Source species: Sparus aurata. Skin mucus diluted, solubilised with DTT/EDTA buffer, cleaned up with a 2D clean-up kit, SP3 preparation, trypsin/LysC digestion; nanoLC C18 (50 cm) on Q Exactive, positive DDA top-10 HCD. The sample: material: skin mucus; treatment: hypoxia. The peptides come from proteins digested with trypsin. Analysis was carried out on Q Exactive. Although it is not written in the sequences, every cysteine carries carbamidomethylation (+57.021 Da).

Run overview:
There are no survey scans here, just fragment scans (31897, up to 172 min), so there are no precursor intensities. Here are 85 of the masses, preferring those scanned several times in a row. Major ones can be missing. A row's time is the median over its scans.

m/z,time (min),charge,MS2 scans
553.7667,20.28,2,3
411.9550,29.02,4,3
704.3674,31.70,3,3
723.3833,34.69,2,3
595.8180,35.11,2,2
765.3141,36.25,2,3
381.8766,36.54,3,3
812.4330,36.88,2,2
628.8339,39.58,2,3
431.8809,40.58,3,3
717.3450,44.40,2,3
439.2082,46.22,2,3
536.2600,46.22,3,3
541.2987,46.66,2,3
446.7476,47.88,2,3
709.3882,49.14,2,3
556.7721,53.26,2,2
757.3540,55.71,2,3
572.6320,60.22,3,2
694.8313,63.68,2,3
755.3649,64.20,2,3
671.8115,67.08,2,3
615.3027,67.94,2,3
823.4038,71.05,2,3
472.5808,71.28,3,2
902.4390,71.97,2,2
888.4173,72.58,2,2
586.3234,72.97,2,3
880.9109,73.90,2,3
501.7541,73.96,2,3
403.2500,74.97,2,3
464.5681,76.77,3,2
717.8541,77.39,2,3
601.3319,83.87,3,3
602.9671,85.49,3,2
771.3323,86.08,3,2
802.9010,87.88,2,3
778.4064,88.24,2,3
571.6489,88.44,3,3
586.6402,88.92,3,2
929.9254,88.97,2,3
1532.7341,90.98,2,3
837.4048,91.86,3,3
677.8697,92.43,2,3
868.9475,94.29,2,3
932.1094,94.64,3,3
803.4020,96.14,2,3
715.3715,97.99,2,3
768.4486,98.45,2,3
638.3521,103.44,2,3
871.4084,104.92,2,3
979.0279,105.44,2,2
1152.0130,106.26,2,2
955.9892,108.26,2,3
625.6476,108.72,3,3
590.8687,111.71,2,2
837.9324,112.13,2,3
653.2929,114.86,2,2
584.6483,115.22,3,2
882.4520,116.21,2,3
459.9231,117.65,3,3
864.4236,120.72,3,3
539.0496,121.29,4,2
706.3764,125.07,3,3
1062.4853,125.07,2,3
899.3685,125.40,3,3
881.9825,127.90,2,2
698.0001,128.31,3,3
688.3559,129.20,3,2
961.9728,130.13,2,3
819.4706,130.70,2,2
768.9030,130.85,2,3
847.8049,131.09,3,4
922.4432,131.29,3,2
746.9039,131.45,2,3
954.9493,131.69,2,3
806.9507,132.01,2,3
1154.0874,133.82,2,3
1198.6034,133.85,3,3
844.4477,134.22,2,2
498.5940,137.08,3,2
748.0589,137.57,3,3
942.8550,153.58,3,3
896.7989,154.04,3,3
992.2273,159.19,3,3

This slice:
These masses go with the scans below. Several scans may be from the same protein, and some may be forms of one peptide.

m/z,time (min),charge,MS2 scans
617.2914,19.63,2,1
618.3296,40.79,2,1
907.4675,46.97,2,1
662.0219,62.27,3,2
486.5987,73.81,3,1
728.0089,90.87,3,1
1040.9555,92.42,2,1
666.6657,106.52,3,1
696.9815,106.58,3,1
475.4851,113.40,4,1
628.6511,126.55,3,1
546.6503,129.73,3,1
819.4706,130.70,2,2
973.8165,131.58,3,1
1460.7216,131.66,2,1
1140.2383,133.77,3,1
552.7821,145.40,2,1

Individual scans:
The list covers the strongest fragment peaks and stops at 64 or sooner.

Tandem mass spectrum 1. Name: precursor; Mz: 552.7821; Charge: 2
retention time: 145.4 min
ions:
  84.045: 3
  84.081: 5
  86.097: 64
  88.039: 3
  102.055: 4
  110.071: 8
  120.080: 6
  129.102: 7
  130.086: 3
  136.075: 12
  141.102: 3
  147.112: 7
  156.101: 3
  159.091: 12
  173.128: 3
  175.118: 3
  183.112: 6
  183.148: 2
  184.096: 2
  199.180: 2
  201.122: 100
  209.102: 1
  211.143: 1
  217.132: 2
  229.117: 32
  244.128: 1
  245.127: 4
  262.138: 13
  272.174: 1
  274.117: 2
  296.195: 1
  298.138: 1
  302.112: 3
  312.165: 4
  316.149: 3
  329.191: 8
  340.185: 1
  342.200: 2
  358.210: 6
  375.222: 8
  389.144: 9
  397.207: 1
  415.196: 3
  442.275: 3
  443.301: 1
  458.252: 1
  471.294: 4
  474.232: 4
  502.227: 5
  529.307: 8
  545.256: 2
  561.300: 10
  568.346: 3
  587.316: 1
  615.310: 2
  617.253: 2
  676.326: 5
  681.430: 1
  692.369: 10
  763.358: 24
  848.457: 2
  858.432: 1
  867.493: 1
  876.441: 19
Peak annotations: 147.112 = y1, 262.138 = y2, 375.222 = y3, 561.300 = y4, 676.326 = y5, 763.358 = y6, 876.441 = y7, 229.117 = b2, 342.200 = b3, 129.102 = y1-H2O, 130.086 = y1-NH3, 244.128 = y2-H2O, 858.432 = y7-H2O, 88.039 = a1, 201.122 = a2, 274.117 = int DW-CO, 298.138 = int LSD-H2O, 302.112 = int DW, 316.149 = int LSD, 389.144 = int SDW, 415.196 = int DWL, 502.227 = int LSDW, 84.081 = K-NH3 immonium, 86.097 = L/I immonium, 159.091 = W immonium
Candidates, best first:
1. DLLSDWLDK - 99%
Source protein: Cysteine--tRNA ligase, cytoplasmic (CARS1, A0A671X7Q2)

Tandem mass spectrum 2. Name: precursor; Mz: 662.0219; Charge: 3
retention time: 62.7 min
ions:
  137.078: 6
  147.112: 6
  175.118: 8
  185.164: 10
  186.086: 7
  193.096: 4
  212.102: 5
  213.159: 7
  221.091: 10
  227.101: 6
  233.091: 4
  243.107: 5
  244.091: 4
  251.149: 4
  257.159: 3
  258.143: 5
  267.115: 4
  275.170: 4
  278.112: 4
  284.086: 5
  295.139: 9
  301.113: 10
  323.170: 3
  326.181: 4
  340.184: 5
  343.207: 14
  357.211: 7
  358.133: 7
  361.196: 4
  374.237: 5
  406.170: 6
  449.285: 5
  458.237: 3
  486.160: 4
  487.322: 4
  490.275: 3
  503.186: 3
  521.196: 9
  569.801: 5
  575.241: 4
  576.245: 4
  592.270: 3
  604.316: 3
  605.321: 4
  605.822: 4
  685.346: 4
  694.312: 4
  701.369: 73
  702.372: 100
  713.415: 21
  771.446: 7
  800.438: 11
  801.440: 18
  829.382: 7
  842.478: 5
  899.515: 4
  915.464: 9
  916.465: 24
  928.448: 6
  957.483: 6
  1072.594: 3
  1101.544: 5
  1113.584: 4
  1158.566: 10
Peak annotations: 147.112 = y1, 275.170 = y2, 374.237 = y3, 487.322 = y4, 713.415 = y6, 357.211 = y6++, 957.483 = y8, 213.159 = b2, 449.285 = b4, 771.446 = b7, 842.478 = b8, 257.159 = y2-H2O, 258.143 = y2-NH3, 185.164 = a2
Candidates, best first:
1. VLVHPPQAGQDEPELVQK - 99%
Source protein: ATP-dependent Clp protease proteolytic subunit (CLPP, A0A671TYB9)
Apparently also in the isolation window: YGGQDVPNFPAR (2+), giving 175.118 = y1, 221.091 = b2, 278.112 = b3, 343.207 = y3, 406.170 = b4, 490.275 = y4, 521.196 = b5, 604.316 = y5, 701.369 = y6, 800.438 = y7, 915.464 = y8

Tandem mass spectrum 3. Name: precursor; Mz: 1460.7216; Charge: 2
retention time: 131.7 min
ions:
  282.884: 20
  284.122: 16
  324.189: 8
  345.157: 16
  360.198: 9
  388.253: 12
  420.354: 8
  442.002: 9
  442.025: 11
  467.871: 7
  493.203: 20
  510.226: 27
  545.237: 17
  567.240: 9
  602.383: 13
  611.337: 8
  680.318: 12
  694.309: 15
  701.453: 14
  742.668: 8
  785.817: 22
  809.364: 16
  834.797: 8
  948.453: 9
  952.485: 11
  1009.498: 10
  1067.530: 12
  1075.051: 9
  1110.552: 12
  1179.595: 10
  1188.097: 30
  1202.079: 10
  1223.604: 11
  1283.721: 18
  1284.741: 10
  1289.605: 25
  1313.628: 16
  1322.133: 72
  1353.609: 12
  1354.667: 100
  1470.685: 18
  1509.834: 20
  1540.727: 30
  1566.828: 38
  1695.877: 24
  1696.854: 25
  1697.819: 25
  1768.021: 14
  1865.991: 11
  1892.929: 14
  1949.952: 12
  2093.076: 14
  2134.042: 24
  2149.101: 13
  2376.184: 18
Peak annotations: 952.485 = y10, 1009.498 = y11, 1110.552 = y12, 1354.667 = y14, 1540.727 = y16, 1696.854 = y18, 1892.929 = y20, 1949.952 = y21, 2134.042 = y23, 1067.530 = y23++, 1322.133 = y29++, 1223.604 = b13, 1313.628 = y29-NH3++, 284.122 = int ADP, 510.226 = int PGSGPN
Candidates, best first:
1. YIPGSGPNPSGPVGVADPFTGGGAYSSAALR picked at isotope +1 - 90%
Source protein: Phospholipase A2-activating protein (PLAA, A0A671YXC1)

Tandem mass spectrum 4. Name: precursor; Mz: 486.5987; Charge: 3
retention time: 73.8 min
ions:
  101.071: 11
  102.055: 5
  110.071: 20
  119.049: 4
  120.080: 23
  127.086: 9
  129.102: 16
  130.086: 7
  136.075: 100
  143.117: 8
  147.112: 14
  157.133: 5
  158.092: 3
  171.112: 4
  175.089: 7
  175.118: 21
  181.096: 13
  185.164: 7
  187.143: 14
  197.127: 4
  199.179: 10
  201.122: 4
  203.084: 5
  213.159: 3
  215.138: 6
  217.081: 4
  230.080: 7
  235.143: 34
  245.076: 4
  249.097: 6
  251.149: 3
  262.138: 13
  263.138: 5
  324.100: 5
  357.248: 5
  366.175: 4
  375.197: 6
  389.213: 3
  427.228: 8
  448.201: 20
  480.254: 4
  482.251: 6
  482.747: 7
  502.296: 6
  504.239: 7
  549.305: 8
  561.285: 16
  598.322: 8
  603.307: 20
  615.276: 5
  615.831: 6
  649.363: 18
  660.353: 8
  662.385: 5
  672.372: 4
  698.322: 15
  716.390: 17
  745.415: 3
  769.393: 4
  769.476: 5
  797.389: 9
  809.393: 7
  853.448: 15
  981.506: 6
Peak annotations: 175.118 = y1, 375.197 = y3, 504.239 = y4, 603.307 = y5, 716.390 = y6, 853.448 = y7, 427.228 = y7++, 981.506 = y8, 598.322 = y10++, 263.138 = b2, 158.092 = y1-NH3, 482.251 = y8-H2O++, 482.747 = y8-NH3++, 235.143 = a2, 185.164 = int IV-CO, 187.143 = int TL-CO, 197.127 = int TL-H2O, 201.122 = int VT, 213.159 = int IV, 215.138 = int TL, 251.149 = int HI, 480.254 = int TLQH, 101.071 = Q immonium, 102.055 = E immonium, 110.071 = H immonium, 136.075 = Y immonium
Candidates, best first:
1. YVTLQHIVEAER - 99%
Source protein: Glycolipid transfer protein b (LOC115592749, A0A671XTK3)

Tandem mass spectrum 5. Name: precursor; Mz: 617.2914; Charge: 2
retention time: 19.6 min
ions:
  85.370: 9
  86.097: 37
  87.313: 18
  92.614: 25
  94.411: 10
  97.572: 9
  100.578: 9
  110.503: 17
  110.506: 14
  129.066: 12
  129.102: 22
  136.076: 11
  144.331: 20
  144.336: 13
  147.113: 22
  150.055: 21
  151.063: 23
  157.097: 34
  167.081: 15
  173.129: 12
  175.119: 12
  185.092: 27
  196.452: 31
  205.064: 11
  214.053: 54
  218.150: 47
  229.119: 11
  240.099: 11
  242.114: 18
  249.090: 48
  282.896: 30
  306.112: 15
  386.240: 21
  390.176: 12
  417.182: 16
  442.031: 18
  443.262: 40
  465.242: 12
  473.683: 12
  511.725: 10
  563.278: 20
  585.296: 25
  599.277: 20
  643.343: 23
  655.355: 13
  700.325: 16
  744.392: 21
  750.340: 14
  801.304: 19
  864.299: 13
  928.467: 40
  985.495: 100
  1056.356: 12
Peak annotations: 147.113 = y1, 218.150 = y2, 386.240 = y4, 443.262 = y5, 643.343 = y7, 744.392 = y8, 928.467 = y10, 985.495 = y11, 249.090 = b2, 306.112 = b3, 129.102 = y1-H2O, 185.092 = b2-CH4SO, 242.114 = b3-CH4SO, 585.296 = parent-CH4SO++
Candidates, best first:
1. TM(+15.99)GPSTAEGPAAK - 99%
Source protein: RNA binding motif protein 27 (RBM27, A0A671UY20)

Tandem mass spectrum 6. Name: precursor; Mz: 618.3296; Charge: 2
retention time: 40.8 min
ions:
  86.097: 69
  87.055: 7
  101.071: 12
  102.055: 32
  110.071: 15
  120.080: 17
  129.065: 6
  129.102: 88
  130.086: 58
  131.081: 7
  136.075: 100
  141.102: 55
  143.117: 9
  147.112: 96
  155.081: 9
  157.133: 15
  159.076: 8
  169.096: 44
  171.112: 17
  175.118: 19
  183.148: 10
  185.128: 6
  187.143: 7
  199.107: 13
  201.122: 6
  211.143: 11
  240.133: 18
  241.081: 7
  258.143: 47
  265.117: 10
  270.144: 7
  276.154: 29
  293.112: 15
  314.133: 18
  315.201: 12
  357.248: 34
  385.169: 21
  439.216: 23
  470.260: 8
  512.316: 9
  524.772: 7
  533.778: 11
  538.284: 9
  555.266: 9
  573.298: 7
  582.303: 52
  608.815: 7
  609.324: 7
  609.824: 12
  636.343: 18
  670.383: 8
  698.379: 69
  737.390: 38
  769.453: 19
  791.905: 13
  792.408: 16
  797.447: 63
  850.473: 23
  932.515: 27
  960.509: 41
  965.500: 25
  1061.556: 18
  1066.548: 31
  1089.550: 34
Peak annotations: 147.112 = y1, 276.154 = y2, 636.343 = y5, 737.390 = y6, 850.473 = y7, 965.500 = y8, 1066.548 = y9, 533.778 = y9++, 582.303 = y10++, 169.096 = b2, 270.144 = b3, 385.169 = b4, 129.102 = y1-H2O, 130.086 = y1-NH3, 258.143 = y2-H2O, 524.772 = y9-H2O++, 573.298 = y10-H2O++, 141.102 = a2, 608.815 = parent-H2O++, 131.081 = int TG-CO, 159.076 = int TG, 171.112 = int PT-CO, 199.107 = int PT, 314.133 = int PTD, 86.097 = L/I immonium, 102.055 = E immonium, 120.080 = F immonium
Candidates, best first:
1. APTDLTGRFEK picked at isotope +1 - 99%
Source protein: Cysteine--tRNA ligase, cytoplasmic (CARS1, A0A671X7Q2)

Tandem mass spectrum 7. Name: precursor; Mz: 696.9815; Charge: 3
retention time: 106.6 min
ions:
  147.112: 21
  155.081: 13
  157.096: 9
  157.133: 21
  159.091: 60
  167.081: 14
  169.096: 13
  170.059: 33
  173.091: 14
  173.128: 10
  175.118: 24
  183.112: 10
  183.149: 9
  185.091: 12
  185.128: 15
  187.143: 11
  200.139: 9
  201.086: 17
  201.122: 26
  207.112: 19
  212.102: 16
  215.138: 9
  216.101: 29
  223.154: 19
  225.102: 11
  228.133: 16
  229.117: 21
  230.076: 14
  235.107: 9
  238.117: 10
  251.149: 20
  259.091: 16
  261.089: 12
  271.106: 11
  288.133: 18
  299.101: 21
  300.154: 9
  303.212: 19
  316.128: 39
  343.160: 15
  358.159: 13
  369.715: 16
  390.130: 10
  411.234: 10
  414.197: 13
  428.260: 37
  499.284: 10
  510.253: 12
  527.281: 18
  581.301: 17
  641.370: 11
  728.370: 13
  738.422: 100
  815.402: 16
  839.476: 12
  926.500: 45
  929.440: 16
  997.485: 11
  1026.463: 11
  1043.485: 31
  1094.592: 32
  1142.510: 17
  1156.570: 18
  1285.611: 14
Peak annotations: 147.112 = y1, 303.212 = y2, 581.301 = y4, 728.370 = y5, 815.402 = y6, 929.440 = y7, 1043.485 = y8, 1156.570 = y9, 1285.611 = y10, 316.128 = b2, 1026.463 = y8-NH3, 288.133 = a2, 358.159 = int EVE, 390.130 = int EEM, 159.091 = W immonium
Candidates, best first:
1. WEVEEMELNNSFYDRK - 99%
Source protein: Cysteine--tRNA ligase, cytoplasmic (CARS1, A0A671X7Q2)
Apparently also in the isolation window: ALDNILNDQPASTPNVPGVR (3+), giving 175.118 = y1, 185.128 = b2, 300.154 = b3, 414.197 = b4, 428.260 = y4, 527.281 = b5, 641.370 = y6, 738.422 = y7, 926.500 = y9, 997.485 = b9, 1094.592 = y11

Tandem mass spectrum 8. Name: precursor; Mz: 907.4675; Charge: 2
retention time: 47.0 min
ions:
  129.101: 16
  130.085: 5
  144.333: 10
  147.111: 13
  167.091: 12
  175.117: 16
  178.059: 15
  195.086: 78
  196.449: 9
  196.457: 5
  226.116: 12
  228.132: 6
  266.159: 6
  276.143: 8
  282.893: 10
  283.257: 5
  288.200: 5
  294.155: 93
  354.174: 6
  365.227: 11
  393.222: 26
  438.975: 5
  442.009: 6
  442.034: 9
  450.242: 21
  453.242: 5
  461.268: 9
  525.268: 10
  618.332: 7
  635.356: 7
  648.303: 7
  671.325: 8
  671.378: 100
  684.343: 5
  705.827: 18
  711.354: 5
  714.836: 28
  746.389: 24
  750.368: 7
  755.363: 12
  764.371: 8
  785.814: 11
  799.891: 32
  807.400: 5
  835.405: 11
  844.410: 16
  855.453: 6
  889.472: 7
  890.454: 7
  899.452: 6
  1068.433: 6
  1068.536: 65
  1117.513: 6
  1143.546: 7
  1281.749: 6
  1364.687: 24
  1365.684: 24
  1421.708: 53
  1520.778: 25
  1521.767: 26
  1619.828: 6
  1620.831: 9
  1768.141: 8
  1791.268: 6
Peak annotations: 175.117 = y1, 671.378 = y7, 1068.536 = y12, 1364.687 = y15, 1421.708 = y16, 711.354 = y16++, 1520.778 = y17, 1619.828 = y18, 195.086 = b2, 294.155 = b3, 393.222 = b4, 450.242 = b5, 618.332 = b7, 746.389 = b8, 1143.546 = b13, 276.143 = b3-H2O, 167.091 = a2, 266.159 = a3, 365.227 = a4, 226.116 = int QP, 354.174 = int GPAQ, 1365.684 = y15 isotope, 1620.831 = y18 isotope
Candidates, best first:
1. GHVVGPAQPAGGDPLTGGAR - 90%
Source protein: Phospholipase A2-activating protein (PLAA, A0A671YXC1)

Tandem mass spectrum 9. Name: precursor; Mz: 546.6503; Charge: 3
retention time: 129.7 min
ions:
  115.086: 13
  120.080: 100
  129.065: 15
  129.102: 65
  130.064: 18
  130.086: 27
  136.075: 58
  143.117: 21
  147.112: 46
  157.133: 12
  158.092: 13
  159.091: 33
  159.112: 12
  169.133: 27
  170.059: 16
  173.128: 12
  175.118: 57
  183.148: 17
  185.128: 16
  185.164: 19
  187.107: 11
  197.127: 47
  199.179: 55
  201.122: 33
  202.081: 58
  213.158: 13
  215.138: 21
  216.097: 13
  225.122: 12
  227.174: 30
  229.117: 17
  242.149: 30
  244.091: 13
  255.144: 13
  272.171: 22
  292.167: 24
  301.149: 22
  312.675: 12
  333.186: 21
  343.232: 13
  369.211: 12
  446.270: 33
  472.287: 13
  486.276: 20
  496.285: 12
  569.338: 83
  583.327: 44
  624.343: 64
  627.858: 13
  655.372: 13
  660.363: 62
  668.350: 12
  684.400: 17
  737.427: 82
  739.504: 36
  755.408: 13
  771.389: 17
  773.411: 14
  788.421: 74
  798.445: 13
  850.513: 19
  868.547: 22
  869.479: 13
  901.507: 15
Peak annotations: 175.118 = y1, 333.186 = y3, 446.270 = y4, 660.363 = y6, 788.421 = y7, 901.507 = y8, 496.285 = b5, 624.343 = b6, 312.675 = b6++, 737.427 = b7, 850.513 = b8, 158.092 = y1-NH3, 771.389 = y7-NH3
Candidates, best first:
1. KPQAAQILQDVLSAR - 99%
Source protein: Cysteine--tRNA ligase, cytoplasmic (CARS1, A0A671X7Q2)

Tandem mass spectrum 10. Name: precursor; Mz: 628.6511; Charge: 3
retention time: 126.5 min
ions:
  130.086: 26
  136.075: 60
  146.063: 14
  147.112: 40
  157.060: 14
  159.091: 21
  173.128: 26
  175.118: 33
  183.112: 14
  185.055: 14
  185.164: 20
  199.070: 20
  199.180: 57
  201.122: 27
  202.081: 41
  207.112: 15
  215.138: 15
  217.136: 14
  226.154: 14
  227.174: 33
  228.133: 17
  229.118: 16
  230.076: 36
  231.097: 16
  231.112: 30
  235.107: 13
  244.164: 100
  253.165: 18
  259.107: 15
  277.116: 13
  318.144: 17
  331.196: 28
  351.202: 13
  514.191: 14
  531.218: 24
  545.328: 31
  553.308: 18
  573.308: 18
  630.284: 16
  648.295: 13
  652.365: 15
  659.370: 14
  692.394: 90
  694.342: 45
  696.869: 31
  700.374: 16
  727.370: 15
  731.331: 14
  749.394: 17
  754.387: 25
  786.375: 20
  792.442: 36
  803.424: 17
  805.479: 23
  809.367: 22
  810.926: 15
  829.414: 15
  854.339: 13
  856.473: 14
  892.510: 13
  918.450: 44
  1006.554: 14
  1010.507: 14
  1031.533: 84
Peak annotations: 147.112 = y1, 244.164 = y2, 545.328 = y5, 692.394 = y6, 805.479 = y7, 892.510 = y8, 1006.554 = y9, 648.295 = b6, 130.086 = y1-NH3, 226.154 = y2-H2O, 259.107 = b2-NH3, 531.218 = b5-H2O, 630.284 = b6-H2O, 731.331 = b7-H2O
Candidates, best first:
1. QFGSEVTENSIFSTLPK - 99%
Source protein: Cysteine--tRNA ligase, cytoplasmic (CARS1, A0A671X7Q2)

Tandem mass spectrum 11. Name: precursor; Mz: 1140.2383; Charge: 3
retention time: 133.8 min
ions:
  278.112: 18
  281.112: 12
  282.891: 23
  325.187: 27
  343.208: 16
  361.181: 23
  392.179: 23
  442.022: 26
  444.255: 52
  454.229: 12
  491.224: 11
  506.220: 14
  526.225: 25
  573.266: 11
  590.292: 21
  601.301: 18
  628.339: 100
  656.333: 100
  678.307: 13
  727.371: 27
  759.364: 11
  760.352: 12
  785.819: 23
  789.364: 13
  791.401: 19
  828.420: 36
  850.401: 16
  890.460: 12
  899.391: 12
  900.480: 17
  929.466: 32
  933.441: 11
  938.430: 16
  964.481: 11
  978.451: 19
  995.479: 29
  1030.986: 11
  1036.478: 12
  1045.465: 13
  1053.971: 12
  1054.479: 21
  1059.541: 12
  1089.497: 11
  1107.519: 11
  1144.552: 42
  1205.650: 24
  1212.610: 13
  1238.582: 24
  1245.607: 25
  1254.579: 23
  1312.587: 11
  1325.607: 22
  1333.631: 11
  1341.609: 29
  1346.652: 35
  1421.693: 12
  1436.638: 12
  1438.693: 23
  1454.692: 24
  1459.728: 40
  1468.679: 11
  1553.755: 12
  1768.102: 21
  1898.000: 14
Peak annotations: none made
Candidates, best first: no peptide assigned

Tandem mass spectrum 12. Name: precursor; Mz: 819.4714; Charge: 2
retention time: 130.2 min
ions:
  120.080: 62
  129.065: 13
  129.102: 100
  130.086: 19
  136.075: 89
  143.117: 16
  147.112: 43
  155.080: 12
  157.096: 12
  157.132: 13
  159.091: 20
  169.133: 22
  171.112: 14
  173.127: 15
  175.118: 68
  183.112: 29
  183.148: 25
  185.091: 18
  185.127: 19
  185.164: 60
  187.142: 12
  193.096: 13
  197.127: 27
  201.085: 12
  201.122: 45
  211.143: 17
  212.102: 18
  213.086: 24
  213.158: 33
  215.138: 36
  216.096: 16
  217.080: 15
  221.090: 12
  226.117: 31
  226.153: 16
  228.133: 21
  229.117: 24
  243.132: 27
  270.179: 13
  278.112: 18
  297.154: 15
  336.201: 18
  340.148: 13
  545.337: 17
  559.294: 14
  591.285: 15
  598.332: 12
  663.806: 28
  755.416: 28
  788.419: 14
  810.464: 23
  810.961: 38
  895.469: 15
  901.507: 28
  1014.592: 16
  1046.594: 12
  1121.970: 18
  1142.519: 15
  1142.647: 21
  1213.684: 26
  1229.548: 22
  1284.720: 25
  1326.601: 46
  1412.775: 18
The same neutral mass as scan 9, in a different charge state and at about the same time. The peaks in common include scan 9's y1, y7 and y8.
Peak annotations: 175.118 = y1, 545.337 = y5, 788.419 = y7, 901.507 = y8, 1014.592 = y9, 1142.647 = y10, 1213.684 = y11, 1284.720 = y12, 1412.775 = y13, 755.416 = y14++, 226.153 = b2, 336.201 = b3-H2O, 810.464 = parent-H2O++, 810.961 = parent-NH3++, 297.154 = int PQA
Candidates, best first:
1. KPQAAQILQDVLSAR - 99%
Source protein: Cysteine--tRNA ligase, cytoplasmic (CARS1, A0A671X7Q2)

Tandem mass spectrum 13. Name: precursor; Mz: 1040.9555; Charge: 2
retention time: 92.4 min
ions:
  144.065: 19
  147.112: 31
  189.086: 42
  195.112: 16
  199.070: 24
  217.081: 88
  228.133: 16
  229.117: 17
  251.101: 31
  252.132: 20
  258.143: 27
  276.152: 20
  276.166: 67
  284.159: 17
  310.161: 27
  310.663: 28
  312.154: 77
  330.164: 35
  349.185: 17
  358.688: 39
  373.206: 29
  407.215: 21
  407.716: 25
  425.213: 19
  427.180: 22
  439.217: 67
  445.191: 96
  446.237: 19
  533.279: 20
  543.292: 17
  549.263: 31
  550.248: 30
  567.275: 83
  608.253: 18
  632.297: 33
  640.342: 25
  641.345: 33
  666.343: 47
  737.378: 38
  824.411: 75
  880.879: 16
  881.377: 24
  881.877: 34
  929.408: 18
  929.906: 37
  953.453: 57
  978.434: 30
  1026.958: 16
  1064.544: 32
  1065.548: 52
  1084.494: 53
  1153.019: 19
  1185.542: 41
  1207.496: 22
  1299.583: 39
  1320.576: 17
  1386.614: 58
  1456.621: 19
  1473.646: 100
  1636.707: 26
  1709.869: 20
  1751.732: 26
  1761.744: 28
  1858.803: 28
Peak annotations: 147.112 = y1, 276.152 = y2, 439.217 = y3, 567.275 = y4, 666.343 = y5, 737.378 = y6, 824.411 = y7, 953.453 = y8, 1084.494 = y9, 1185.542 = y10, 1299.583 = y11, 1386.614 = y12, 1473.646 = y13, 1636.707 = y14, 1751.732 = y15, 217.081 = b2, 330.164 = b3, 445.191 = b4, 608.253 = b5, 258.143 = y2-H2O, 549.263 = y4-H2O, 550.248 = y4-NH3, 1456.621 = y13-NH3, 199.070 = b2-H2O, 312.154 = b3-H2O, 427.180 = b4-H2O, 189.086 = a2, 228.133 = int VQ, 229.117 = int LD, 251.101 = int YS
Candidates, best first:
1. DTLDYSSNTMESAVQYEK - 99%
Source protein: Cysteine--tRNA ligase, cytoplasmic (CARS1, A0A671X7Q2)

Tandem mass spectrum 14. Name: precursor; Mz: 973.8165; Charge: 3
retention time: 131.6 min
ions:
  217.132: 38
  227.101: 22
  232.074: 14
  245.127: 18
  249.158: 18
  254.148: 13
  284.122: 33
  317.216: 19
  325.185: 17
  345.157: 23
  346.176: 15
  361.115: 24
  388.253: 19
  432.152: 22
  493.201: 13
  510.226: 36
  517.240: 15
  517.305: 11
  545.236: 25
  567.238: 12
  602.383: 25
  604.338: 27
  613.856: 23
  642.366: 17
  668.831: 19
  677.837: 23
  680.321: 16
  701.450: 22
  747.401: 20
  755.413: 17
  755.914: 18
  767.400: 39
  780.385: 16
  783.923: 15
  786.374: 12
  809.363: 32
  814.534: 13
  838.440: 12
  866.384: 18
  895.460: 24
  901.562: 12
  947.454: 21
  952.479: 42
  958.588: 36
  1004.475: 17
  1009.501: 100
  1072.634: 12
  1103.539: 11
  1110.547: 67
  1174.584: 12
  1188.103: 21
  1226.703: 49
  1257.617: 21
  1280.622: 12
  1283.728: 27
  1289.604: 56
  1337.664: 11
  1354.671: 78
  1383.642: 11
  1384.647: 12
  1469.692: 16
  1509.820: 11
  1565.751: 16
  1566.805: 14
Peak annotations: 517.305 = y5, 604.338 = y6, 767.400 = y7, 838.440 = y8, 895.460 = y9, 952.479 = y10, 1009.501 = y11, 1110.547 = y12, 1257.617 = y13, 1354.671 = y14, 677.837 = y14++, 1469.692 = y15, 786.374 = b8, 1280.622 = b14, 1565.751 = b17, 668.831 = y14-H2O++, 249.158 = a2, 254.148 = int GPV, 284.122 = int ADP, 346.176 = int PFT, 510.226 = int PGSGPN, 517.240 = int PFTGGG
Candidates, best first:
1. YIPGSGPNPSGPVGVADPFTGGGAYSSAALR - 90%
Source protein: Phospholipase A2-activating protein (PLAA, A0A671YXC1)

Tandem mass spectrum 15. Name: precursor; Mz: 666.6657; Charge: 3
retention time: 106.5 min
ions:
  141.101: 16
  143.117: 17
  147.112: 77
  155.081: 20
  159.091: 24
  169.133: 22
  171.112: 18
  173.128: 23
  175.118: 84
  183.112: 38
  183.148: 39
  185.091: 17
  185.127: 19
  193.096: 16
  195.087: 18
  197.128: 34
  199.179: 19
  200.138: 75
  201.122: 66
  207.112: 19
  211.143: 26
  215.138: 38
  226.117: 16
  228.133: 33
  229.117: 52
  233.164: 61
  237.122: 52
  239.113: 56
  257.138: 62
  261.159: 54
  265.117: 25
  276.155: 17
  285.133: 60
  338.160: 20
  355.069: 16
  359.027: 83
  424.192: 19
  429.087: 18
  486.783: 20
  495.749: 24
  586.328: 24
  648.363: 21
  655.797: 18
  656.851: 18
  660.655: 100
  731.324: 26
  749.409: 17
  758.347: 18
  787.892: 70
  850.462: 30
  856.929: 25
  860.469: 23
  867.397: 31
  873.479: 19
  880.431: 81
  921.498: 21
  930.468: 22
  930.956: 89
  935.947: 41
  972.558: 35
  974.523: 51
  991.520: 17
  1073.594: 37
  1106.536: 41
Peak annotations: 175.118 = y1, 787.892 = y13++, 880.431 = y15++, 930.956 = y16++, 239.113 = b2, 424.192 = b4, 1106.536 = b10, 660.655 = parent-H2O+++
Candidates, best first:
1. HTGQPLETIESVMERDR - 90%
Source protein: ATP-dependent Clp protease proteolytic subunit (CLPP, A0A671TYB9)

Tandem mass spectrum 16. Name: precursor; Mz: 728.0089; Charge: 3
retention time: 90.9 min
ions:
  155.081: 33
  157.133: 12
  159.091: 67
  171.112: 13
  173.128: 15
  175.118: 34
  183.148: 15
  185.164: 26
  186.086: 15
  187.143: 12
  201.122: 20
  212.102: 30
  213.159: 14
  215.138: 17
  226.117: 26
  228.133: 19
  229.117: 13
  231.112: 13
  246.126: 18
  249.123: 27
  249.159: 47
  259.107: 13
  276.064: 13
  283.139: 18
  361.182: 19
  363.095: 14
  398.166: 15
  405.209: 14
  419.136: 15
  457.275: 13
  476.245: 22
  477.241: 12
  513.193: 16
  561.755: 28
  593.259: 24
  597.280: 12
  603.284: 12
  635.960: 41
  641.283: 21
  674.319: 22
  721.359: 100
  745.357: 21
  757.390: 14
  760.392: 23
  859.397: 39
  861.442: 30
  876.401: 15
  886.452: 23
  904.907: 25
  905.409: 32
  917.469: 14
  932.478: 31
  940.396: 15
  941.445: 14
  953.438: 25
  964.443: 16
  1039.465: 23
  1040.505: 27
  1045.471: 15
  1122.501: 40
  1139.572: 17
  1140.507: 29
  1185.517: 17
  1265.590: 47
Peak annotations: 175.118 = y1, 477.241 = y5, 721.359 = y7, 361.182 = y7++, 964.443 = y10, 1265.590 = y13, 876.401 = y18++, 904.907 = y19++, 953.438 = y20++, 635.960 = y20+++, 674.319 = b7, 249.159 = a2, 186.086 = int GGA, 212.102 = int PGG, 283.139 = int PGGA, 398.166 = int PGGAD, 513.193 = int PGGADD, 905.409 = y19++ isotope
Candidates, best first:
1. YIPGGADDKPGFGADPFTGSGR - 90%
Source protein: Phospholipase A2-activating protein (PLAA, A0A671YXC1)

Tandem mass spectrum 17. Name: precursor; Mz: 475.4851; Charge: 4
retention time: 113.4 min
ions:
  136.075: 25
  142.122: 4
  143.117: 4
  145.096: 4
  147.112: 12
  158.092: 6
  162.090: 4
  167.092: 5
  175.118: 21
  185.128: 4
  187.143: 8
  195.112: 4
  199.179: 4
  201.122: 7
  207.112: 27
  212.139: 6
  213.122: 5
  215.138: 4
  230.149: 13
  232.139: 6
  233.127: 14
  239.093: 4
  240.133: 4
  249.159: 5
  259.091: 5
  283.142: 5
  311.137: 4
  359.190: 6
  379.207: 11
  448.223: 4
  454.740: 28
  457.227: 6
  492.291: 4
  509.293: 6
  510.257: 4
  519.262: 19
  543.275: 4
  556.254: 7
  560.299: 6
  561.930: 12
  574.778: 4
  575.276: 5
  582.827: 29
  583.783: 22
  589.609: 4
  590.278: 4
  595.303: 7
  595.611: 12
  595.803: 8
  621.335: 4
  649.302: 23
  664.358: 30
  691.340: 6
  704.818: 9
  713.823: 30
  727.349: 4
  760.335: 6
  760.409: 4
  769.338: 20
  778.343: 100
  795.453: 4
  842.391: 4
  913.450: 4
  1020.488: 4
Peak annotations: none made
Candidates, best first: not identified

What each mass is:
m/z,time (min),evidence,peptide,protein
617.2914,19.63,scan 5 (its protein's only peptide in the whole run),TM(+15.99)GPSTAEGPAAK,RBM27 (rests on one peptide)
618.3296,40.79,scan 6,APTDLTGRFEK picked at isotope +1,CARS1
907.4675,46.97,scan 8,GHVVGPAQPAGGDPLTGGAR,PLAA
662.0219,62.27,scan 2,VLVHPPQAGQDEPELVQK,CLPP
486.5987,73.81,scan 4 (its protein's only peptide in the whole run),YVTLQHIVEAER,Glycolipid transfer protein b (A0A671XTK3) (rests on one peptide)
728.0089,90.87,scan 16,YIPGGADDKPGFGADPFTGSGR,PLAA
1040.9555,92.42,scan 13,DTLDYSSNTMESAVQYEK,CARS1
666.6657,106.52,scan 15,HTGQPLETIESVMERDR,CLPP
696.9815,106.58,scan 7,WEVEEMELNNSFYDRK,CARS1
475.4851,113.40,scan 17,unassigned,-
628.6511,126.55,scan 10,QFGSEVTENSIFSTLPK,CARS1
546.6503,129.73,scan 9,KPQAAQILQDVLSAR,CARS1
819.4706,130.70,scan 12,KPQAAQILQDVLSAR,CARS1
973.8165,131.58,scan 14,YIPGSGPNPSGPVGVADPFTGGGAYSSAALR,PLAA
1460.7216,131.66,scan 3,YIPGSGPNPSGPVGVADPFTGGGAYSSAALR picked at isotope +1,PLAA
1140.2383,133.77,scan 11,unassigned,-
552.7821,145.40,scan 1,DLLSDWLDK,CARS1

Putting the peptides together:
- Scans 1, 6, 7, 9, 10, 12 and 13: 6 peptides of Cysteine--tRNA ligase, cytoplasmic (CARS1, A0A671X7Q2). These scans cover residues 206-220, 279-304, 527-544 and 559-585 of its 832 residues.
- Scans 2 and 15: 2 peptides of ATP-dependent Clp protease proteolytic subunit (CLPP, A0A671TYB9). These scans cover residues 184-200 and 216-233 of its 267 residues.
- Scans 3, 8, 14 and 16: 3 peptides of Phospholipase A2-activating protein (PLAA, A0A671YXC1). These scans cover residues 456-528 of its 799 residues.